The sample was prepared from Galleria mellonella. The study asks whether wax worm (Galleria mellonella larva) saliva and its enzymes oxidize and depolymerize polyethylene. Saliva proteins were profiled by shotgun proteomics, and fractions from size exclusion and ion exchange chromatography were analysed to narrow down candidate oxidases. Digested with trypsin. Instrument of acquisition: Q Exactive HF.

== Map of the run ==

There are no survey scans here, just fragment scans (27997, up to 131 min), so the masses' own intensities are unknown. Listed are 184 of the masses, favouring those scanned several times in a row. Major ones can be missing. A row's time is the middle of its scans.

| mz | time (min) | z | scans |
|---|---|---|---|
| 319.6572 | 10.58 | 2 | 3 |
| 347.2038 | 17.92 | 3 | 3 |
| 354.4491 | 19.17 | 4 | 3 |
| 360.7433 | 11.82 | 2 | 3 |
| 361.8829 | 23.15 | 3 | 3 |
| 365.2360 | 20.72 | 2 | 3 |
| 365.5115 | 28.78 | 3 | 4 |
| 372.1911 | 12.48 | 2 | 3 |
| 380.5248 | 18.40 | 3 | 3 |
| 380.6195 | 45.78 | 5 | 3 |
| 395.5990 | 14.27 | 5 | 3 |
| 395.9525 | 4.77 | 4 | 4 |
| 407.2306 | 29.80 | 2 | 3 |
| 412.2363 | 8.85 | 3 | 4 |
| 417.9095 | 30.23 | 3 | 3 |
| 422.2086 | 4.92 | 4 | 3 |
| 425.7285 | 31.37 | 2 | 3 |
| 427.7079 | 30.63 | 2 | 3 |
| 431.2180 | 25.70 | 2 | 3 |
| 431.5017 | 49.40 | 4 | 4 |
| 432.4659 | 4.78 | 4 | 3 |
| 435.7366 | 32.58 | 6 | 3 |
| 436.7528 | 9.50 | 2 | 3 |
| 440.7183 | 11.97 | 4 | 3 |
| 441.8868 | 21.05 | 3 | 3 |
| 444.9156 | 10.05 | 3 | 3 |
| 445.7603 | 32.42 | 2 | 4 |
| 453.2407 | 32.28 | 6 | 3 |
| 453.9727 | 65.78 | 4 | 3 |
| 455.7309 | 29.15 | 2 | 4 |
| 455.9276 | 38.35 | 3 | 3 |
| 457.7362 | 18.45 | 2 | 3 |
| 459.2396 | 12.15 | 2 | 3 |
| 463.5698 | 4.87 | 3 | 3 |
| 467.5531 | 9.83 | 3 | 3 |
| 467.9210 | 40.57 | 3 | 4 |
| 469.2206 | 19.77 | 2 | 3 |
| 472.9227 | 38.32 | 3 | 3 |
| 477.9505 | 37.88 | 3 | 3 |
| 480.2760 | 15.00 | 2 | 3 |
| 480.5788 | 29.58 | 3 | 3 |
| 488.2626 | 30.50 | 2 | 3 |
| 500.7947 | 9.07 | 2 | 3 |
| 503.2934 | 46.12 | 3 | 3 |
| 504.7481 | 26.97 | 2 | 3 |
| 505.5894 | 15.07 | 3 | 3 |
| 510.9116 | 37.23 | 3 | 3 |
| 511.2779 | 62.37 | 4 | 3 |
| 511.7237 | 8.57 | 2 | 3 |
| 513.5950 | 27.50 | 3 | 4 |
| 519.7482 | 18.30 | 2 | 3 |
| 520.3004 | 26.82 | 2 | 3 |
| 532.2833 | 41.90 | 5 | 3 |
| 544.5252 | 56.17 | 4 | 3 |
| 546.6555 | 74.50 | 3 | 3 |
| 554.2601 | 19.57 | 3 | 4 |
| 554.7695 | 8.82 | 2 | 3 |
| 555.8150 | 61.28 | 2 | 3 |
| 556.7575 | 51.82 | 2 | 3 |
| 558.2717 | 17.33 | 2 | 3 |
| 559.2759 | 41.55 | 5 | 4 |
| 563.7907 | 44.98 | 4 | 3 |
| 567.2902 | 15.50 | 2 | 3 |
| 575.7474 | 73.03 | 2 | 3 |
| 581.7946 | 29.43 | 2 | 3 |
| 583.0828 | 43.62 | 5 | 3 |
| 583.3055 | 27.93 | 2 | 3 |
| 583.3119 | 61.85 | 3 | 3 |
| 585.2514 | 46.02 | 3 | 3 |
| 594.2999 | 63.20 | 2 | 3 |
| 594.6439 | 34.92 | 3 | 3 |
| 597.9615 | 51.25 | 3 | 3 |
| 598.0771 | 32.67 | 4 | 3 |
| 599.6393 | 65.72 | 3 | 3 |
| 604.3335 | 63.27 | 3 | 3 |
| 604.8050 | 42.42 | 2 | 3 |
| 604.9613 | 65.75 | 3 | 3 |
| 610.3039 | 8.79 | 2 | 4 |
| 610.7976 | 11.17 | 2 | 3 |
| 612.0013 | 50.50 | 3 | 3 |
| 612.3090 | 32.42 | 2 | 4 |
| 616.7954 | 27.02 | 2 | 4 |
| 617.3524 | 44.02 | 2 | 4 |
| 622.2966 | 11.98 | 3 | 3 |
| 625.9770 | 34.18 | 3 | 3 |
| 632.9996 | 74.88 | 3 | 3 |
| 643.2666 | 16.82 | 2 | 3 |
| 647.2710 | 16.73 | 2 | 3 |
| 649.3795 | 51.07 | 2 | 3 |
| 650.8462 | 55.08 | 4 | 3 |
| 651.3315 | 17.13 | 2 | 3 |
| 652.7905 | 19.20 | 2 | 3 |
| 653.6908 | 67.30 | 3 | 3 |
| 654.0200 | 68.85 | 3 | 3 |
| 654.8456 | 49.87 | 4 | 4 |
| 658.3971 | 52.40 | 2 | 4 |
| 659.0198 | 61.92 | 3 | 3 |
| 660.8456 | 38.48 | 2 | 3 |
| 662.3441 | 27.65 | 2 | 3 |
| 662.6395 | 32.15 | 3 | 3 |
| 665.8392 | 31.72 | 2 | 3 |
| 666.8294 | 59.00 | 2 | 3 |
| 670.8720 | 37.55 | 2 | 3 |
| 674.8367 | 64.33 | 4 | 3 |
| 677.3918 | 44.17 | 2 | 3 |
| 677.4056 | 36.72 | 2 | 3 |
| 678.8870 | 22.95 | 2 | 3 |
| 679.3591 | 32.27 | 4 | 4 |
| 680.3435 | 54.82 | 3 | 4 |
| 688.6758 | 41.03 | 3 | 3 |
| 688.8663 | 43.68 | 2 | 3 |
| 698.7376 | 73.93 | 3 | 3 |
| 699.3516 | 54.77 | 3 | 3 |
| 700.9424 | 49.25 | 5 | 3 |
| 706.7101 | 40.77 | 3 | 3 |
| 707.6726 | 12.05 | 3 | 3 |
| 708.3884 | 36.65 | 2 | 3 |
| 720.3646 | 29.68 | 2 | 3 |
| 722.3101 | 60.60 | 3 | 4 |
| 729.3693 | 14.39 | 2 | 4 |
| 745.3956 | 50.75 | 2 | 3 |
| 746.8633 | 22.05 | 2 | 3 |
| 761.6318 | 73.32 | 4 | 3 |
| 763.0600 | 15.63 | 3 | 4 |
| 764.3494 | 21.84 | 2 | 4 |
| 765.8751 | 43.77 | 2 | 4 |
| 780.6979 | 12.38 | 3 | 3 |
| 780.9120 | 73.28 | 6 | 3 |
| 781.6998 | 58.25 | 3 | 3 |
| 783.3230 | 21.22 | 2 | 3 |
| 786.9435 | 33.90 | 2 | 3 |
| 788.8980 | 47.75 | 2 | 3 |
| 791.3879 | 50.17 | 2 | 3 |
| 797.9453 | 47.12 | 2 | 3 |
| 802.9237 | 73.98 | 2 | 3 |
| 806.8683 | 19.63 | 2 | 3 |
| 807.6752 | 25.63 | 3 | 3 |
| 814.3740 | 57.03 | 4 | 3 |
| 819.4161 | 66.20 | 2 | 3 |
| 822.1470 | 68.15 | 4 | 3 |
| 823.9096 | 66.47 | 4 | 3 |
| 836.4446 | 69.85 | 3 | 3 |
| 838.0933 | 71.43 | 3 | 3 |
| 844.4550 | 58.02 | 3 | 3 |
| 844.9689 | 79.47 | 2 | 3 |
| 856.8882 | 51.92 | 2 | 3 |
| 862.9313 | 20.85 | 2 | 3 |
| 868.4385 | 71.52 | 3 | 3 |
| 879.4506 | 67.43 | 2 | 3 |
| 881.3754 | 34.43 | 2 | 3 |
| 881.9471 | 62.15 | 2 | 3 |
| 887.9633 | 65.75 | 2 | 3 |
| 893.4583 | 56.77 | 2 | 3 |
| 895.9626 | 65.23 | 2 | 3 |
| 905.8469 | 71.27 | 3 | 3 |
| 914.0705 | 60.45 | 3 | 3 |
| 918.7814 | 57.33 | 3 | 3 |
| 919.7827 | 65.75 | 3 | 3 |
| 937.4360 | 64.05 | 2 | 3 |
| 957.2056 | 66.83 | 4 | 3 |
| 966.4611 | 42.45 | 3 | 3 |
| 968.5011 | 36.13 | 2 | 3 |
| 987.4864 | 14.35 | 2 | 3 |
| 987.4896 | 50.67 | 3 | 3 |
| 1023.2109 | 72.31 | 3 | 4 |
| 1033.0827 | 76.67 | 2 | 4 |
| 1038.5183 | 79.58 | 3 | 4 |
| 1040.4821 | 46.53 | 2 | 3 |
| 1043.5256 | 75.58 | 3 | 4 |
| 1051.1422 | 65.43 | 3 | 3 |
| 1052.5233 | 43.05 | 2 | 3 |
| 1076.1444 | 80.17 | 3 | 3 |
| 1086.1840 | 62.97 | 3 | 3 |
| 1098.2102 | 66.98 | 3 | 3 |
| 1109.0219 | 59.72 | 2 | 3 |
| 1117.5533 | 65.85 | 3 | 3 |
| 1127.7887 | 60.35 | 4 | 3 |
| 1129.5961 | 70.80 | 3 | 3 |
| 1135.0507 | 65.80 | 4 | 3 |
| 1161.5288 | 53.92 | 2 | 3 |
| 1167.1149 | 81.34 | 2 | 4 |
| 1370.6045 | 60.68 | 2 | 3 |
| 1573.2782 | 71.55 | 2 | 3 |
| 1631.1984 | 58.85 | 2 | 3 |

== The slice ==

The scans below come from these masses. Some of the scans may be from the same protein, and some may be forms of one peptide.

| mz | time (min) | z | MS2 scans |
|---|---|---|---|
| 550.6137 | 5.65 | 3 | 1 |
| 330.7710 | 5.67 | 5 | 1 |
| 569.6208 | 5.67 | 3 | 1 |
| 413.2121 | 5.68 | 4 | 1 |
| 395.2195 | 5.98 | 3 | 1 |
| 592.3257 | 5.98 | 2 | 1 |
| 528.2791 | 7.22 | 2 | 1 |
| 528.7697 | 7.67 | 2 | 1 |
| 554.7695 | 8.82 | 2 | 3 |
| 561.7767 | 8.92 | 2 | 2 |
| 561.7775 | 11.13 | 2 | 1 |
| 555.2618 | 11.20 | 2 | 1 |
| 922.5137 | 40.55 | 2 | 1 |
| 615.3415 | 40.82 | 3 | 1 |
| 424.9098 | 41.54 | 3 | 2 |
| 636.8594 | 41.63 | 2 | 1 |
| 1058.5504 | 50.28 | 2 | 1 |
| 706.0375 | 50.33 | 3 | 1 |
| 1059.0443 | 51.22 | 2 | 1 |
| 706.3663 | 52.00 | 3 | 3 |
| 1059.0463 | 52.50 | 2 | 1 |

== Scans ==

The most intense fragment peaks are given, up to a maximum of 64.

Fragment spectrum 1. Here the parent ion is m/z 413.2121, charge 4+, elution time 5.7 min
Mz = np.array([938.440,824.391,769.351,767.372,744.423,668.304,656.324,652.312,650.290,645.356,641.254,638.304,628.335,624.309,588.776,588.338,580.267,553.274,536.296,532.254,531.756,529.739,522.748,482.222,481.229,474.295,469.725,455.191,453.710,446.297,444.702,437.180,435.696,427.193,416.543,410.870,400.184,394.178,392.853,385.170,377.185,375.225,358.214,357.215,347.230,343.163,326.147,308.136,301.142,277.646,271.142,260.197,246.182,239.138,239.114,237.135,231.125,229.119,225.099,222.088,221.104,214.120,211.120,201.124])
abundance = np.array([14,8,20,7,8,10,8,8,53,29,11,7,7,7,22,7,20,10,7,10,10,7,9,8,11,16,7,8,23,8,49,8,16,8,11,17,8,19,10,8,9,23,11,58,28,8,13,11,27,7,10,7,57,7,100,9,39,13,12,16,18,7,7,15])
Match: THSEGEKHVGNVEVK
P(correct): 99%
Fragment annotation: b2 239.114, y3-18 357.215, y2 246.182, b8-18^2 444.702, y6 645.356, b8^2 453.710, y3 375.225, b11^2 588.776, b11-17^2 580.267, b7 769.351, b2-18 221.104, y4 474.295, int. VE-28 201.124, int. VE 229.119, b3 326.147, int. HS 225.099, b6 641.254, b3-18 308.136, int. VGN 271.142, b10^2+i 532.254, b10^2 531.756, b11^3 392.853, b10-18^2 522.748, int. HV 237.135, int. GNVE 400.184, b4 455.191, a4 427.193, int. NVE 343.163, b4-18 437.180, y7 744.423, y5 588.338, b12^2 638.304, a2 211.120, y6-17 628.335, int. NV 214.120

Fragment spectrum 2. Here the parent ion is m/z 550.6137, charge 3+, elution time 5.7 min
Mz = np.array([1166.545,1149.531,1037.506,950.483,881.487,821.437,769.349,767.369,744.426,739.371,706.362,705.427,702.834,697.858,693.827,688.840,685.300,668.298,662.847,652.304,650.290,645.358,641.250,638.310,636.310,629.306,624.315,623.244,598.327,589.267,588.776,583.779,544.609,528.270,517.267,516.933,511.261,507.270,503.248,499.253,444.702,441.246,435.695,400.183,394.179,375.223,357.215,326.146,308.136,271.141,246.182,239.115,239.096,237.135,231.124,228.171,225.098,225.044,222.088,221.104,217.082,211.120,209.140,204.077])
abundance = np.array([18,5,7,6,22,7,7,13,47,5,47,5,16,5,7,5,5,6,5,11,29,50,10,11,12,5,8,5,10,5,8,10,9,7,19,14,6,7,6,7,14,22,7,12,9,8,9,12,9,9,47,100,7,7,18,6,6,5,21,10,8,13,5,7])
The same neutral mass as scan 1, at another charge and at about the same time. Shared peaks include that scan's b6, b7, b11^2, b12^2, y2, y3, y6 and y7.
Match: THSEGEKHVGNVEVK
P(correct): 99%
Fragment annotation: b2 239.115, y6 645.358, y13^2 706.362, y2 246.182, y7 744.426, y8 881.487, y8^2 441.246, y14^3+i 517.267, b13^2 702.834, y14^3 516.933, b8-18^2 444.702, a2 211.120, int. GNVE 400.183, b3 326.146, b12^2 638.310, b6 641.250, y11^2 598.327, b2-18 221.104, precursor-18^3 544.609, b3-18 308.136, int. VGN 271.141, y3-18 357.215, b11^2 588.776, y3 375.223, int. SE 217.082, int. HV 237.135, b7 769.349, b13-18^2 693.827, y2-18 228.171, int. HS 225.098, b12-18^2 629.306, y12^2 662.847, int. HV-28 209.140, b6-18 623.244

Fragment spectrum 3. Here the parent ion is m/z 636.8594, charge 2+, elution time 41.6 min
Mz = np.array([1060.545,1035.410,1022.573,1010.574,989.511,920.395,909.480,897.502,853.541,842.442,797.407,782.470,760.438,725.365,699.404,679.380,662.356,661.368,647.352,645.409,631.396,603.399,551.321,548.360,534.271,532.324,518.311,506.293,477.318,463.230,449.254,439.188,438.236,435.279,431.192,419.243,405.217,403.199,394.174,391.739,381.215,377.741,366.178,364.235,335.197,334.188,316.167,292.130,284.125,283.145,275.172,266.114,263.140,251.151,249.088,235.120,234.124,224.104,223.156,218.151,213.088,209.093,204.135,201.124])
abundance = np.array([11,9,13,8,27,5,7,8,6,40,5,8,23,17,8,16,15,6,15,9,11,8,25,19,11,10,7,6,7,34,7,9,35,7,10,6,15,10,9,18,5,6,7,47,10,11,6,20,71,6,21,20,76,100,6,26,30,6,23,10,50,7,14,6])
Match: LHLLAPHVEPF
P(correct): 99%
Fragment annotation: b2 251.151, y2 263.140, b3 364.235, int. PHVE 463.230, a2 223.156, b5 548.360, b7^2 391.739, y6 725.365, y9 1022.573, int. PHV 334.188, b6 645.409, b9 1010.574, b7 782.470, b4 477.318, int. HVE 366.178, y8 909.480, int. LAPH 419.243

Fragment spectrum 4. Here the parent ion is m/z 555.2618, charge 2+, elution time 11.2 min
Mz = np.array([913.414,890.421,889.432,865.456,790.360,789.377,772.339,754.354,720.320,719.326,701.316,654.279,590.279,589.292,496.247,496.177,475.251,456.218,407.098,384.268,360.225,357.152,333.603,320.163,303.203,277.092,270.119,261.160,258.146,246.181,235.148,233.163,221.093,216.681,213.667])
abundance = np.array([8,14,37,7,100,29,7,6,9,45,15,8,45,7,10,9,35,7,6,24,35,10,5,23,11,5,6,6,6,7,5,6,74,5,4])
Match: GYVAEN(+0.98)DGGVK
P(correct): 99%
Fragment annotation: y8 790.360, b2 221.093, y6 590.279, y7 719.326, y9 889.432, y4 360.225, y5 475.251, b3 320.163, y7-18 701.316, y3 303.203, y8-18 772.339, y2 246.181

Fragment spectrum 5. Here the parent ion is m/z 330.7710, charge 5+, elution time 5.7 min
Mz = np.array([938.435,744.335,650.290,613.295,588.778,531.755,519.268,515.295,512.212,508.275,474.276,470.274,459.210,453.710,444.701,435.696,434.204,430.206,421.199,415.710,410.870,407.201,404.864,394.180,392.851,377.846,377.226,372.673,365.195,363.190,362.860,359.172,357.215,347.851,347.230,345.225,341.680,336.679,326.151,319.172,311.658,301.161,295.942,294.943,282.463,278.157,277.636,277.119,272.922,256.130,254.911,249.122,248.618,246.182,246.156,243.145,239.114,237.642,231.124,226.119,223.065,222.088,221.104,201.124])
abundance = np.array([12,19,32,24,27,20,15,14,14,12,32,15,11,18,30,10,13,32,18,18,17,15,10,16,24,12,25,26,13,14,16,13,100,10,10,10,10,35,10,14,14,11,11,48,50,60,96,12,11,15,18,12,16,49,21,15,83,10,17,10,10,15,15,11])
The same neutral mass as scan 2, in a different charge state and at about the same time. Shared peaks include scan 2's b2, b3, b11^2 and y2.
Match: THSEGEKHVGNVEVK
P(correct): 99%
Fragment annotation: y3-18 357.215, b2 239.114, y2 246.182, b8-18^2 444.701, b11^2 588.778, b11^3 392.851, b10^2 531.755, b8^2 453.710, b2-18 221.104, b5 512.212, b3 326.151

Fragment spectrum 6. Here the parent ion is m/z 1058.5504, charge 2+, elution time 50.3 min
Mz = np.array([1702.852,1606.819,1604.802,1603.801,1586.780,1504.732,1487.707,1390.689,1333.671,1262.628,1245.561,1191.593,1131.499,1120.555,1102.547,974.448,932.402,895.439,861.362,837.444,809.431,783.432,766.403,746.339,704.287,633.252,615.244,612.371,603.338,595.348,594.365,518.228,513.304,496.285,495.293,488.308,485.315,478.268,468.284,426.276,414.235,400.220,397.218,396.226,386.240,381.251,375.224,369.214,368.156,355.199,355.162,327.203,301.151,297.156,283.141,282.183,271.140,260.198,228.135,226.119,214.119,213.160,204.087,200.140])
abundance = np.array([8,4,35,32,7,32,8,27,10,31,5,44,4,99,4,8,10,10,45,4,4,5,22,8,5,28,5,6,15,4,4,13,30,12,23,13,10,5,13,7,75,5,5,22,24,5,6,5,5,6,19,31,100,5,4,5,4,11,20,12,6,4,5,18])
Match: SVNLVVNGAAAPQEYDLDIK
P(correct): 99%
Fragment annotation: b3 301.151, y9 1120.555, b4 414.235, y10 1191.593, y15+i 1604.802, y14 1504.732, y15 1603.801, int. VNL 327.203, y11 1262.628, b5 513.304, int. PQEYD 633.252, y13 1390.689, a4 386.240, b5-18 495.293, b4-18 396.226, y6 766.403, int. NL 228.135, int. PQE 355.162, int. NL-28 200.140, y5 603.338, y4 488.308, int. PQEY 518.228, int. PQ 226.119, y2 260.198, y12 1333.671, y7 895.439, int. PQEYDL 746.339, y14-17 1487.707, y15-17 1586.780, y3 375.224, int. VN 214.119, b6 612.371, b8 783.432, int. APQ 297.156, b6-18 594.365, int. VNG 271.140, b6-17 595.348, y9-18 1102.547, b3-18 283.141, int. LV 213.160, b9-17 837.444

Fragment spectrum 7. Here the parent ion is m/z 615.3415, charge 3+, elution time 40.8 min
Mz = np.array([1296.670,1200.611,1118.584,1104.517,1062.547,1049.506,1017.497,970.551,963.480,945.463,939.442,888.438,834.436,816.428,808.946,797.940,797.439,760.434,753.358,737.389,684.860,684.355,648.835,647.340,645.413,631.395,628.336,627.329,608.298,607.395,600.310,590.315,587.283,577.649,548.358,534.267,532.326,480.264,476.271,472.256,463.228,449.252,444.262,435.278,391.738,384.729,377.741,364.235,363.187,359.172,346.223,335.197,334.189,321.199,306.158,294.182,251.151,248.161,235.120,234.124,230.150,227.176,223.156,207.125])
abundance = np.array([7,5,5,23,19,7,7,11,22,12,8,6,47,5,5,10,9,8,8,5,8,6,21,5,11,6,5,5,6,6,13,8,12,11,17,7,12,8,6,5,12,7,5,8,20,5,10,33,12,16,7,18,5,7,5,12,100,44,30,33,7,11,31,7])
Against scan 3, the neutral mass is about 571.30 Da heavier. The peaks in common include that scan's b2, b3, b5, b6 and b7^2. Shifted by that mass: scan 3's y2 to 834.436 (y7 here), y6 to 1296.670 (y11 here).
Match: LHLLAPHVEPFNIDTK
P(correct): 99%
Fragment annotation: b2 251.151, y7 834.436, y2 248.161, b3 364.235, a2 223.156, int. PH 235.120, y8 963.480, y11^2 648.835, b7^2 391.738, y9 1062.547, b5 548.358, int. PFN 359.172, y10^2 600.310, int. PHVE 463.228, int. PFNID 587.283, y3 363.187, y8-18 945.463, int. LL 227.176, b6 645.413, y15^3 577.649, y14^2+i 797.940, y14^2 797.439, y5 590.315, y12^2+i 684.860, b3-18 346.223, y2-18 230.150, int. PH-28 207.125, y11 1296.670, y12^2 684.355, y4 476.271, int. PHV 334.189, int. APH 306.158, y6 737.389, y7-18 816.428, int. PFNI 472.256

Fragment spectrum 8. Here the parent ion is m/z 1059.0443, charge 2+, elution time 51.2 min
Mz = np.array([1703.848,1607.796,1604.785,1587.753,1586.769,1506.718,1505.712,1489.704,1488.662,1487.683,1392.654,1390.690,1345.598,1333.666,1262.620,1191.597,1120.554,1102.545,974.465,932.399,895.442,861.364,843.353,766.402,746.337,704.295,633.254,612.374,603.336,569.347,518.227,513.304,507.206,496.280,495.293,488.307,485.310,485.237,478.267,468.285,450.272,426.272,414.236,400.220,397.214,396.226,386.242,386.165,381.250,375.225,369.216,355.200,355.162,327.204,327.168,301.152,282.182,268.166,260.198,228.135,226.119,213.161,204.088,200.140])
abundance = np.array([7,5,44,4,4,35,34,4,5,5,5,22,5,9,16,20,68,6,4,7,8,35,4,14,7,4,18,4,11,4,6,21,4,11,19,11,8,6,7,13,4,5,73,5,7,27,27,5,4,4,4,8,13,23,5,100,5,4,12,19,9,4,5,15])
Against scan 6, the neutral mass is about 0.99 Da heavier. The peaks in common include that scan's y5, y6, y7, y9, y10, y11, y12 and y13. Shifted by that mass: scan 6's y14 to 1505.712, y15 to 1604.785.
Match: SVNLVVN(+0.98)GAAAPQEYDLDIK
P(correct): 99%
Fragment annotation: b3 301.152, b4 414.236, y9 1120.554, y15 1604.785, y14+i 1506.718, y14 1505.712, a4 386.242, b4-18 396.226, int. VNL 327.204, y13 1390.690, b5 513.304, y10 1191.597, int. NL 228.135, b5-18 495.293, int. PQEYD 633.254, y11 1262.620, int. NL-28 200.140, y6 766.402, int. PQE 355.162, y2 260.198, y5 603.336, y4 488.307, b5-17 496.280, y12 1333.666, int. PQ 226.119, a5 485.310, y7 895.442, int. PQEYDL 746.337, y16 1703.848, y9-18 1102.545, int. PQEY 518.227, int. VNLV 426.272, b6 612.374, y15-18 1586.769, y3 375.225, y15-17 1587.753, int. LV 213.161, int. YDLD 507.206

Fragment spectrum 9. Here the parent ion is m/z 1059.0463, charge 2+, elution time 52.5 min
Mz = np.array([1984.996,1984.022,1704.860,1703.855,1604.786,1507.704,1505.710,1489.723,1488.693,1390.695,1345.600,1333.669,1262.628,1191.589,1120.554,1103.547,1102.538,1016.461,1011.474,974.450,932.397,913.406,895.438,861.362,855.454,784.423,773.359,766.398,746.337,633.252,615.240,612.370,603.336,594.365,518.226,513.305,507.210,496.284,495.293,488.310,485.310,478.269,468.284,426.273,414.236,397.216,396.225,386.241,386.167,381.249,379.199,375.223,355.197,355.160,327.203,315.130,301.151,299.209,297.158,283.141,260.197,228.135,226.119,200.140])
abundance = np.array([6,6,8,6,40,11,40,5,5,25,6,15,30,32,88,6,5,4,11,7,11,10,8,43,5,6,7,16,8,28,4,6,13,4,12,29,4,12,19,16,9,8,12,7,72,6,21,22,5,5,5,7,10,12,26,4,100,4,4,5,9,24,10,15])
Same precursor as scan 8. Shared peaks include scan 8's y9, y10, y11, y12, y13, y14, y15 and y16.
Match: SVNLVVN(+0.98)GAAAPQEYDLDIK
P(correct): 99%
Fragment annotation: b3 301.151, y9 1120.554, b4 414.236, y14 1505.710, y15 1604.786, y10 1191.589, y11 1262.628, b5 513.305, int. PQEYD 633.252, int. VNL 327.203, y13 1390.695, int. NL 228.135, a4 386.241, b4-18 396.225, b5-18 495.293, y4 488.310, y6 766.398, y12 1333.669, int. NL-28 200.140, y5 603.336, b5-17 496.284, int. PQEY 518.226, int. PQE 355.160, int. PQ 226.119, y2 260.197, a5 485.310, int. PQEYDL 746.337, y7 895.438, y16+i 1704.860, int. VNLV 426.273, y3 375.223, b6 612.370, b8 784.423, y16 1703.855, y9-18+i 1103.547, b9 855.454, b3-18 283.141, y9-18 1102.538, y14-17 1488.693, int. APQ 297.158, int. N(+0.98)GAA 315.130, int. YDLD 507.210, b6-18 594.365

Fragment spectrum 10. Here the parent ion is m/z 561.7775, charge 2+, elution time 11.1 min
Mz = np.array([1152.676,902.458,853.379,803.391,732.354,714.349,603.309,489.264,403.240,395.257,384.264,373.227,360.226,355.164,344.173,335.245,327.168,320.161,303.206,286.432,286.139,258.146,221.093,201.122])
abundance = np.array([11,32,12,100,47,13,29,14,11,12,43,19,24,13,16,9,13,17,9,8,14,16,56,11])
Match: no peptide assigned

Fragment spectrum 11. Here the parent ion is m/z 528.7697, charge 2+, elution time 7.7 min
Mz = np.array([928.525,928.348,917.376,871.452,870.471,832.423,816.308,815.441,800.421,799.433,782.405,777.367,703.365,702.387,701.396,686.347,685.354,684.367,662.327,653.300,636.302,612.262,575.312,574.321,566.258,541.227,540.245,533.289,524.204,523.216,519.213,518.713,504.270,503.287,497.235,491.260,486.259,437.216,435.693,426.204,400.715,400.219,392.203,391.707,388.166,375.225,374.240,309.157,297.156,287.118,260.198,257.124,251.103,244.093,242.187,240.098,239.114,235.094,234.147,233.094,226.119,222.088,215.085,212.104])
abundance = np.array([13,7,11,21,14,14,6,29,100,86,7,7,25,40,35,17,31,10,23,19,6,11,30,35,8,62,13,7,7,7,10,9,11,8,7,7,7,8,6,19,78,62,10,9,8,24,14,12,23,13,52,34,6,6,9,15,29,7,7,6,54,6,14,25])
Match: ANAPQAEN(+0.98)LK
P(correct): 95%
Fragment annotation: y7 800.421, y7^2 400.715, int. PQAEN(+0.98) 541.227, y2 260.198, b3 257.124, y6-18 685.354, y5 575.312, b3-18 239.114, y6 703.365, y3 375.225, int. APQ 297.156, y8 871.452, y6-17 686.347, b3-17 240.098, y4 504.270, y7-17^2 392.203, y7-18^2 391.707, y2-18 242.187, y7-18 782.405, y4-18 486.259

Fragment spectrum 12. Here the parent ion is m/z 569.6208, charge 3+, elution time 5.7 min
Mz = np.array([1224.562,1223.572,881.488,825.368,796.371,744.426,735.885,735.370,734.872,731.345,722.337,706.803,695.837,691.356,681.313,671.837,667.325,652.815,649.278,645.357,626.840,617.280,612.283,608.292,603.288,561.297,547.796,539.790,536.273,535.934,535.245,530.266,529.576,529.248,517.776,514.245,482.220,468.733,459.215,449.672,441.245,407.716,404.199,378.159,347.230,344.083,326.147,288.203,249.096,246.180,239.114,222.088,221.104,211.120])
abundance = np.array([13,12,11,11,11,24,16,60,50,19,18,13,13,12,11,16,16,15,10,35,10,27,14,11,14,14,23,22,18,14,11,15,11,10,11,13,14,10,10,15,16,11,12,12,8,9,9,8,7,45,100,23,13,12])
Against scan 1, the neutral mass is about 57.02 Da heavier. Recurring here: that scan's b2, b3, y2, y6 and y7. Moved by the same mass, divided by the ion's charge: that scan's b8^2 to 482.220, b11^2 to 617.280.
Match: THSEGEK(+57.02)HVGNVEVK
P(correct): 55%
Lower-ranked matches: THSEGE(+57.02)KHVGNVEVK - 20%
The site of the modification is ambiguous.
Fragment annotation, assuming the first: b2 239.114, y13^2+i 735.370, y13^2 734.872, y2 246.180, y6 645.357, b11^2 617.280, y7 744.426, b13^2 731.345, b13-18^2 722.337, y8^2 441.245, b8^2 482.220, b2-18 221.104, a2 211.120, y12^2 691.356, y8 881.488, y11^2 626.840, b3 326.147

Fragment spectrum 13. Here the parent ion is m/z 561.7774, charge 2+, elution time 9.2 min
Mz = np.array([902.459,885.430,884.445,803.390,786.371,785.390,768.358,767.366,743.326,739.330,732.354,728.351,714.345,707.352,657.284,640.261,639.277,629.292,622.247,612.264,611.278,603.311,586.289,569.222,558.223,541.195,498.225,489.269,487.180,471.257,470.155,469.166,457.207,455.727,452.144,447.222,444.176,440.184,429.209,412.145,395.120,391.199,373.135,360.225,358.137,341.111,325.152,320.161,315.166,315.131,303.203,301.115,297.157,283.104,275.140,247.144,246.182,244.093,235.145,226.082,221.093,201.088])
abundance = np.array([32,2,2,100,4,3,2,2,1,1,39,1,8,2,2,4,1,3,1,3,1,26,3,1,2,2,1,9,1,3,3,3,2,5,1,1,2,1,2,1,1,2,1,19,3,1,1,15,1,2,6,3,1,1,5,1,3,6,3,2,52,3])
Match: no confident match

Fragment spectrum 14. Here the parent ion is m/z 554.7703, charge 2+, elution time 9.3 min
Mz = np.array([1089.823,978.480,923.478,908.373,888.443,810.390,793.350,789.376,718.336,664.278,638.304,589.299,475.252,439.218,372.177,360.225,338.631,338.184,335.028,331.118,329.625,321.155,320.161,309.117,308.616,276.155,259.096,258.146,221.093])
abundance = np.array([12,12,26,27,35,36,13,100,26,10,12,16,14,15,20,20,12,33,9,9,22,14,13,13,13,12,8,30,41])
Compared with scan 4, the neutral mass is about 0.98 Da lighter. Recurring here: that scan's b2, b3, y4 and y5. Shifted by that mass: scan 4's y6 to 589.299, y7 to 718.336, y8 to 789.376, y9 to 888.443.
Match: GYVAENDGGVK
P(correct): 99%
Fragment annotation: y8 789.376, b2 221.093, y9 888.443, y7 718.336, y4 360.225, y6 589.299, y5 475.252, b3 320.161

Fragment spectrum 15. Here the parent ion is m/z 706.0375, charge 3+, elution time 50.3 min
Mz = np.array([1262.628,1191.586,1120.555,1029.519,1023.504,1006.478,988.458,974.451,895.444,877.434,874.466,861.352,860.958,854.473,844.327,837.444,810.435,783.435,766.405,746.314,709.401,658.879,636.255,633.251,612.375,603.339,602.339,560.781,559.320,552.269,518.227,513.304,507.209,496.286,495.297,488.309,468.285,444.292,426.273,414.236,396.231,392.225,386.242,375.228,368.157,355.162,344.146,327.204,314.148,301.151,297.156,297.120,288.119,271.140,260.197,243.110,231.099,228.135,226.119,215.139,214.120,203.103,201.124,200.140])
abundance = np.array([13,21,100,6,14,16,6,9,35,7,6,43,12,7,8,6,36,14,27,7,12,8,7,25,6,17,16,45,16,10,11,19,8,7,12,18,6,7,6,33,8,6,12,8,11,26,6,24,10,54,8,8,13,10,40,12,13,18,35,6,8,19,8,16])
The same neutral mass as scan 6, in a different charge state and at about the same time. Recurring here: scan 6's y3, y4, y5, y6, y7, y9, y10 and y11.
Match: SVNLVVNGAAAPQEYDLDIK
P(correct): 99%
Fragment annotation: y9 1120.555, b3 301.151, y9^2 560.781, y2 260.197, int. PQ 226.119, y7 895.444, b4 414.236, y6 766.405, int. PQE 355.162, int. PQEYD 633.251, int. VNL 327.204, y10 1191.586, b5 513.304, y4 488.309, int. NL 228.135, y5 603.339, y8-17 1006.478, int. NL-28 200.140, b8 783.435, y8 1023.504, y11 1262.628, a4 386.242, b5-18 495.297, int. NGA 243.110, int. PQEY 518.227, y9-17^2 552.269, int. NGAA 314.148, int. VNG 271.140, int. APQ 297.156, y3 375.228, int. YDLD 507.209, int. VN 214.120, b9 854.473, y7-18 877.434, int. DLD 344.146, int. VNLV 426.273, b9-17 837.444, b6 612.375

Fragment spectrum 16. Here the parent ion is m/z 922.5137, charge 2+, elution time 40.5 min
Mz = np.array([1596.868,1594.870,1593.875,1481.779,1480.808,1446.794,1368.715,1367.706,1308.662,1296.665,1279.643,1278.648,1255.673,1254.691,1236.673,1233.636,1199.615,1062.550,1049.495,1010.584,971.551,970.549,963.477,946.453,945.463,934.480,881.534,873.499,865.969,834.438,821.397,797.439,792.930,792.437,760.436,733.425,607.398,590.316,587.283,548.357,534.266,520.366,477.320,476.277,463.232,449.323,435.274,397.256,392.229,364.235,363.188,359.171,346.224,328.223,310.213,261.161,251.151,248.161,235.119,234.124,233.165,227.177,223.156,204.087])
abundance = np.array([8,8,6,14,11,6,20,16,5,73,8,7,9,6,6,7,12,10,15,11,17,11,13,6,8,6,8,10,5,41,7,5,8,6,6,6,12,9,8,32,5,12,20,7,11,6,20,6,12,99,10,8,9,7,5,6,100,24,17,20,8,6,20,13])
Same neutral mass as scan 7, at another charge and at about the same time. Recurring here: that scan's y3, y4, y5, y7, y8, y9, y11 and y14^2.
Match: LHLLAPHVEPFNIDTK
P(correct): 99%
Fragment annotation: b2 251.151, b3 364.235, y11 1296.665, y7 834.438, b5 548.357, y2 248.161, int. HLLA 435.274, a2 223.156, y12+i 1368.715, b4 477.320, int. PH 235.119, y12 1367.706, y8 963.477, y10 1199.615, a5 520.366, int. PHVE 463.232, b9 1010.584, y9 1062.550, y3 363.188, b3-18 346.224, y5 590.316, y11-17 1279.643, y14+i 1594.870, int. PFN 359.171, int. PFNID 587.283, b14 1596.868, y8-18 945.463, b8 881.534, y4 476.277, y11-18 1278.648, a4 449.323, b11 1254.691, y14 1593.875, y8-17 946.453, y15^2 865.969, y14^2 797.439
Further peaks fit a co-eluting peptide: LLTLFFHPHEPIHIK (2+), giving b2 227.177, b3 328.223, y3 397.256, y5 607.398, y7 873.499, y8 970.549

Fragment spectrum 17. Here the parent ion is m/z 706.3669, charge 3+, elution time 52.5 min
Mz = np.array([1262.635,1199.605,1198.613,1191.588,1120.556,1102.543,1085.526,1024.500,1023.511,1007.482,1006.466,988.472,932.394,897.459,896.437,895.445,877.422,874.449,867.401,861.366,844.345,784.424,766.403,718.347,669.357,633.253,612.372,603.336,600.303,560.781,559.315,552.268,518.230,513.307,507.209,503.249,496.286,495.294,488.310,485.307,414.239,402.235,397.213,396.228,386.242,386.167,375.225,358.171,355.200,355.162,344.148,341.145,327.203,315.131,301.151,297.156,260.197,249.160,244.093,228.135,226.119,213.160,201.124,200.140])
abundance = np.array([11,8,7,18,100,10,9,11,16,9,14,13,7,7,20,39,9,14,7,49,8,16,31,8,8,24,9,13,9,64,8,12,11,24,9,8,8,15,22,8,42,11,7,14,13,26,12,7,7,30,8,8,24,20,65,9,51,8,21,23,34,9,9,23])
Same neutral mass as scan 9, in a different charge state and at about the same time. Recurring here: scan 9's y3, y4, y5, y6, y7, y9, y10 and y11.
Match: SVNLVVN(+0.98)GAAAPQEYDLDIK
P(correct): 95%
Fragment annotation: y9 1120.556, b3 301.151, y9^2 560.781, y2 260.197, b4 414.239, y7 895.445, int. PQ 226.119, y6 766.403, int. PQE 355.162, int. VNL 327.203, b5 513.307, int. PQEYD 633.253, int. NL 228.135, int. NL-28 200.140, y4 488.310, int. N(+0.98)GA 244.093, int. N(+0.98)GAA 315.131, y10 1191.588, y8 1023.511, b8 784.424, b5-18 495.294, b4-18 396.228, y8-17 1006.466, y5 603.336, a4 386.242, y9-17^2 552.268, y3 375.225, y11 1262.635, int. PQEY 518.230, y9-18 1102.543, int. YDLD 507.209, int. LV 213.160, b6 612.372, int. APQ 297.156, y7-18 877.422, y8-18^2 503.249, int. DLD 344.148, b5-17 496.286, a5 485.307, b4-17 397.213

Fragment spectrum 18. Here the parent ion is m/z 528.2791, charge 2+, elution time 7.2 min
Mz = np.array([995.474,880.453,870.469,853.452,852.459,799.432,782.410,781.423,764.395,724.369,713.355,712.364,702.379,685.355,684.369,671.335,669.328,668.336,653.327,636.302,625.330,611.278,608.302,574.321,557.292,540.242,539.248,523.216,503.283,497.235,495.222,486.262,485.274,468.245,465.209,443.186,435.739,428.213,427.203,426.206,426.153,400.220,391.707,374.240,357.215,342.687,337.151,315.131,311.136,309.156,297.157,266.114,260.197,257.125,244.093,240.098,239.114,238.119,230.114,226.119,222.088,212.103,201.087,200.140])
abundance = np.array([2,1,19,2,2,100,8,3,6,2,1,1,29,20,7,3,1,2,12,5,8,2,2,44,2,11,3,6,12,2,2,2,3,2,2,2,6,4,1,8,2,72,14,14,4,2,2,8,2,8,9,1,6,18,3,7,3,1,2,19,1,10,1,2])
Against scan 11, the neutral mass is about 0.98 Da lighter. Shared peaks include that scan's b3 and y2. Shifted by that mass: that scan's y3 to 374.240, y4 to 503.283, y5 to 574.321, y6 to 702.379, y7 to 799.432.
Match: ANAPQAENLK
P(correct): 99%
Fragment annotation: y7 799.432, y7^2 400.220, y5 574.321, y6 702.379, y6-17 685.355, int. PQ 226.119, y8 870.469, b3 257.125, y3 374.240, y7-17^2 391.707, int. PQAENL 653.327, y4 503.283, int. PQAEN 540.242, int. APQ 297.157, int. AEN 315.131, y7-17 782.410, y6-18 684.369, b3-17 240.098, y2 260.197, y8^2 435.739, y3-17 357.215, int. AENL 428.213, y7-18 781.423, y4-18 485.274, b3-18 239.114, int. EN 244.093, y5-17 557.292, b4-17 337.151, y4-17 486.262, int. QAEN 443.186, b5-17 465.209, y6-18^2 342.687, y8-18 852.459, int. AE 201.087

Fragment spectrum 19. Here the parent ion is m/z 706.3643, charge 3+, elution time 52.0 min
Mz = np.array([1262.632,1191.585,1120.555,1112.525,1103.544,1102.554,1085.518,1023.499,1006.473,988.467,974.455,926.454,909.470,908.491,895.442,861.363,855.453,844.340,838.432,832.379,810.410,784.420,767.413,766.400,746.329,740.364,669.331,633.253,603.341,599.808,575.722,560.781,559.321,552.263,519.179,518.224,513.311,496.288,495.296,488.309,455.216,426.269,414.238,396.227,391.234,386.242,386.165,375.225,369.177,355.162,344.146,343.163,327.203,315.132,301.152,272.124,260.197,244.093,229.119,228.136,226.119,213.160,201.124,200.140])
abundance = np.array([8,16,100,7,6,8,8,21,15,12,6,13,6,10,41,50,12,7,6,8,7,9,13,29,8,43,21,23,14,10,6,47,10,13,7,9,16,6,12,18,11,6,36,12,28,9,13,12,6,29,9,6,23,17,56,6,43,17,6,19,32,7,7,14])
The same neutral mass as scan 8, at another charge. Recurring here: that scan's y3, y4, y5, y6, y7, y9, y10 and y11.
Match: SVNLVVN(+0.98)GAAAPQEYDLDIK
P(correct): 90%
Fragment annotation: y9 1120.555, b3 301.152, y9^2 560.781, y2 260.197, y7 895.442, b4 414.238, int. PQ 226.119, int. PQE 355.162, y6 766.400, int. PQEYD 633.253, int. VNL 327.203, y8 1023.499, int. NL 228.136, y4 488.309, int. N(+0.98)GA 244.093, int. N(+0.98)GAA 315.132, y10 1191.585, b5 513.311, y8-17 1006.473, int. NL-28 200.140, y5 603.341, y9-17^2 552.263, b4-18 396.227, b9 855.453, b5-18 495.296, y3 375.225, b10-18 908.491, int. PQEY 518.224, a4 386.242, b8 784.420, int. DLD 344.146, y11 1262.632, y9-18 1102.554, int. DL-28 201.124, int. LV 213.160, int. VNLV 426.269, int. DL 229.119, int. VN(+0.98)GA 343.163, b9-17 838.432, int. VN(+0.98)G 272.124, b10-17 909.470

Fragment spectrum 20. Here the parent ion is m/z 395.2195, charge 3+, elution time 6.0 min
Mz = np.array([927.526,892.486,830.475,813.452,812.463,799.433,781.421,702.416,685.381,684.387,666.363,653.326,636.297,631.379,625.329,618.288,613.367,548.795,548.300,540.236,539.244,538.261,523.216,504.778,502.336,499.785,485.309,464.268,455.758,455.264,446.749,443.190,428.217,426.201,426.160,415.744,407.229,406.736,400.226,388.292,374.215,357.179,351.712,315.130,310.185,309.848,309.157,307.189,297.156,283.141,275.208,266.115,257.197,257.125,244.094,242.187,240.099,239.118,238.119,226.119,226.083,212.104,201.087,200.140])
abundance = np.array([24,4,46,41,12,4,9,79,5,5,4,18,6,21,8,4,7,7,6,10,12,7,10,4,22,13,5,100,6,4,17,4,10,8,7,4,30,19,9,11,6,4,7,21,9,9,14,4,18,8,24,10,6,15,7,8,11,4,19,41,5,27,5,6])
Against scan 18, this peptide measures about 128.09 Da heavier. Shared peaks include that scan's b3. Moved by the same mass: that scan's y2 to 388.292 (y3 here), y3 to 502.336 (y4 here), y4 to 631.379 (y5 here), y5 to 702.416 (y6 here), y6 to 830.475 (y7 here).
Match: ANAPQAENLKK
P(correct): 99%
Fragment annotation: y8^2 464.268, y6 702.416, y7 830.475, int. PQ 226.119, y7-17 813.452, y7-17^2 407.229, y8 927.526, y2 275.208, y4 502.336, y5 631.379, int. AEN 315.130, y7-18^2 406.736, int. APQ 297.156, int. PQAENL 653.326, b3 257.125, y9^2 499.785, y7-18 812.463, b3-17 240.099, y3 388.292, int. AENL 428.217, y8^3+i 310.185, y8^3 309.848, int. LK 242.187, int. NAP 283.141, int. PQAE 426.201, int. EN 244.094, y6^2 351.712, y5-18 613.367, y10-17^2 548.300, y2-18 257.197, y8-17^2 455.758, int. EN-18 226.083, y4-17 485.309, int. AE 201.087, y8-18^2 455.264, y5-18^2 307.189, y7^2 415.744, int. ENL 357.179, int. QAEN 443.190

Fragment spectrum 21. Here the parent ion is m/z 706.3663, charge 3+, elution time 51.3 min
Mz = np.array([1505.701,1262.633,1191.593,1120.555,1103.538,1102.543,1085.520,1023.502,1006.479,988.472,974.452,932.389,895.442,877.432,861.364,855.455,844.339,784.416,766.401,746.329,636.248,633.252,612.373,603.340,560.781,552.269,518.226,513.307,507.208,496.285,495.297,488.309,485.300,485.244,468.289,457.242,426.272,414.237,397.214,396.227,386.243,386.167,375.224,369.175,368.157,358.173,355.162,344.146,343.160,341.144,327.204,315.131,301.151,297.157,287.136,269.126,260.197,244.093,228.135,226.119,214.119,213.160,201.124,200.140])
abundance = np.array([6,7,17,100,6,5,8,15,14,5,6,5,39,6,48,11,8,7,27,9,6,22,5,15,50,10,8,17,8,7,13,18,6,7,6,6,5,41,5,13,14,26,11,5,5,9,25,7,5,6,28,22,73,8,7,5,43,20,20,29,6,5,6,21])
The same neutral mass as scan 9, in a different charge state. Shared peaks include scan 9's y3, y4, y5, y6, y7, y9, y10 and y11.
Match: SVNLVVN(+0.98)GAAAPQEYDLDIK
P(correct): 98%
Fragment annotation: y9 1120.555, b3 301.151, y9^2 560.781, y2 260.197, b4 414.237, y7 895.442, int. PQ 226.119, int. VNL 327.204, y6 766.401, int. PQE 355.162, int. PQEYD 633.252, int. N(+0.98)GAA 315.131, int. NL-28 200.140, int. NL 228.135, int. N(+0.98)GA 244.093, y4 488.309, y10 1191.593, b5 513.307, y8 1023.502, y5 603.340, y8-17 1006.479, a4 386.243, b5-18 495.297, b4-18 396.227, y3 375.224, b9 855.455, y9-17^2 552.269, int. PQEY 518.226, int. YDLD 507.208, int. APQ 297.157, int. DLD 344.146, y11 1262.633, b8 784.416, y7-18 877.432, int. VN 214.119, y9-17 1103.538, b6 612.373, int. LV 213.160, int. VN(+0.98)GA 343.160, y9-18 1102.543, int. VNLV 426.272

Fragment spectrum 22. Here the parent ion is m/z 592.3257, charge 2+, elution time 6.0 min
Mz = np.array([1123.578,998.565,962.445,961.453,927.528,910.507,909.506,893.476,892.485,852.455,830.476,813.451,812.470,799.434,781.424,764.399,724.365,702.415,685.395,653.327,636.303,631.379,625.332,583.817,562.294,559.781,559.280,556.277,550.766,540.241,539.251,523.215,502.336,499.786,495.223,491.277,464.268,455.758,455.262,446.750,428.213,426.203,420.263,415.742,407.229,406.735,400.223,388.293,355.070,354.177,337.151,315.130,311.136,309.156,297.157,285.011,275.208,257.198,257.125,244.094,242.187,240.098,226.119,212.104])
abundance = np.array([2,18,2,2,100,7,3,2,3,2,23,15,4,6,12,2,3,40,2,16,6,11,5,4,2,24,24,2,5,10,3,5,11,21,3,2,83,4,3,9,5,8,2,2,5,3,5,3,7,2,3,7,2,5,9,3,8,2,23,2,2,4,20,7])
The same neutral mass as scan 20, at another charge and at about the same time. Shared peaks include that scan's y4, y5, y6, y7, y7^2, y8, y8^2 and y9^2.
Match: ANAPQAENLKK
P(correct): 99%
Fragment annotation: y8 927.528, y8^2 464.268, y6 702.415, y7 830.476, b3 257.125, y9^2 499.786, int. PQ 226.119, y9 998.565, int. PQAENL 653.327, y7-17 813.451, y5 631.379, y4 502.336, int. PQAEN 540.241, int. APQ 297.157, y2 275.208, y8-17 910.507, int. AEN 315.130, y7-17^2 407.229, int. AENL 428.213, y7-18 812.470, b3-17 240.098, y8-17^2 455.758, precursor-17^2 583.817, y3 388.293, y8-18^2 455.262, y7-18^2 406.735, b4-17 337.151, int. LK 242.187, b4 354.177, y7^2 415.742, y6-17 685.395, int. EN 244.094, y2-18 257.198, y9-17^2 491.277

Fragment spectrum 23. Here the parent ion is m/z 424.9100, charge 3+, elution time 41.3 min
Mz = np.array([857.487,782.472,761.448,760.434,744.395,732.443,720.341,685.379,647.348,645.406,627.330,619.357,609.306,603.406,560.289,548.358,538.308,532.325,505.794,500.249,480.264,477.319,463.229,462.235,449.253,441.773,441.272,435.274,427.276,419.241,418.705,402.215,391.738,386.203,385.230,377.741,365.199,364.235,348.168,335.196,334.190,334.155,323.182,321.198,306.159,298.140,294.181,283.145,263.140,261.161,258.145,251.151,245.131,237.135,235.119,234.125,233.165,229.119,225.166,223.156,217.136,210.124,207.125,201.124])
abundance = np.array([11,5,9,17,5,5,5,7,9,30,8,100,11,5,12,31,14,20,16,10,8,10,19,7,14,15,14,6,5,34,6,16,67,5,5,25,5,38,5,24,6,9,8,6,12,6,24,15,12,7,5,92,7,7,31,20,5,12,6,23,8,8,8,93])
Same neutral mass as scan 3, at another charge and at about the same time. The peaks in common include that scan's b2, b3, b4, b5, b6, b7, b7^2 and y2.
Match: LHLLAPHVEPF
P(correct): 99%
Fragment annotation: b2 251.151, b7^2 391.738, b3 364.235, int. LAPH 419.241, b5 548.358, b6 645.406, a2 223.156, int. PHVE 463.229, b9^2 505.794, b8^2+i 441.773, b8^2 441.272, y2 263.140, int. APH 306.159, b4 477.319, y2-18 245.131, int. HLLA 435.274, int. PHV 334.190, b7 782.472

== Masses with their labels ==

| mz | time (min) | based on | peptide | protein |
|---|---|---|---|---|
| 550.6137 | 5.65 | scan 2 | THSEGEKHVGNVEVK | Apolipophorin isoform X1 (A0A6J1X726) |
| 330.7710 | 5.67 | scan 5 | THSEGEKHVGNVEVK | Apolipophorin isoform X1 (A0A6J1X726) |
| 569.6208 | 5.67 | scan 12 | THSEGEK(+57.02)HVGNVEVK (uncertain) | Apolipophorin isoform X1 (A0A6J1X726), if the peptide is right |
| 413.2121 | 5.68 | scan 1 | THSEGEKHVGNVEVK | Apolipophorin isoform X1 (A0A6J1X726) |
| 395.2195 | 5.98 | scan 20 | ANAPQAENLKK | Apolipophorin isoform X1 (A0A6J1X726) |
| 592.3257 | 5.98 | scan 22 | ANAPQAENLKK | Apolipophorin isoform X1 (A0A6J1X726) |
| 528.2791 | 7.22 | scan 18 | ANAPQAENLK | Apolipophorin isoform X1 (A0A6J1X726) |
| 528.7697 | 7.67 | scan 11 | ANAPQAEN(+0.98)LK | Apolipophorin isoform X1 (A0A6J1X726) |
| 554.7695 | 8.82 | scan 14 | GYVAENDGGVK | Apolipophorin isoform X1 (A0A6J1X726) |
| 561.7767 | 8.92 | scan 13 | not assigned | - |
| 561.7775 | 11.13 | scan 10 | not assigned | - |
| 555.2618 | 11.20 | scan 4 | GYVAEN(+0.98)DGGVK | Apolipophorin isoform X1 (A0A6J1X726) |
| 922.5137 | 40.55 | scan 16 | LHLLAPHVEPFNIDTK | Apolipophorin isoform X1 (A0A6J1X726) |
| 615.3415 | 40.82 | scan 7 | LHLLAPHVEPFNIDTK | Apolipophorin isoform X1 (A0A6J1X726) |
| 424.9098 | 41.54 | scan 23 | LHLLAPHVEPF | Apolipophorin isoform X1 (A0A6J1X726) |
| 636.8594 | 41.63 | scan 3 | LHLLAPHVEPF | Apolipophorin isoform X1 (A0A6J1X726) |
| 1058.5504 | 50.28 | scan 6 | SVNLVVNGAAAPQEYDLDIK | Apolipophorin isoform X1 (A0A6J1X726) |
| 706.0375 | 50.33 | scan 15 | SVNLVVNGAAAPQEYDLDIK | Apolipophorin isoform X1 (A0A6J1X726) |
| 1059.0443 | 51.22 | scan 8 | SVNLVVN(+0.98)GAAAPQEYDLDIK | Apolipophorin isoform X1 (A0A6J1X726) |
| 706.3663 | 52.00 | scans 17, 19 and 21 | SVNLVVN(+0.98)GAAAPQEYDLDIK | Apolipophorin isoform X1 (A0A6J1X726) |
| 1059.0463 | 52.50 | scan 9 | SVNLVVN(+0.98)GAAAPQEYDLDIK | Apolipophorin isoform X1 (A0A6J1X726) |

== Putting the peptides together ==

- Scans 1, 2, 3, 4, 5, 6, 7, 8, 9, 11, 14, 15, 16, 17, 18, 19, 20, 21, 22 and 23: 7 peptides of Apolipophorin isoform X1 (LOC113521068, A0A6J1X726). These scans cover residues 1751-1777, 1780-1794 and 1802-1832 of its 3305 residues. Scan 12 may belong here too.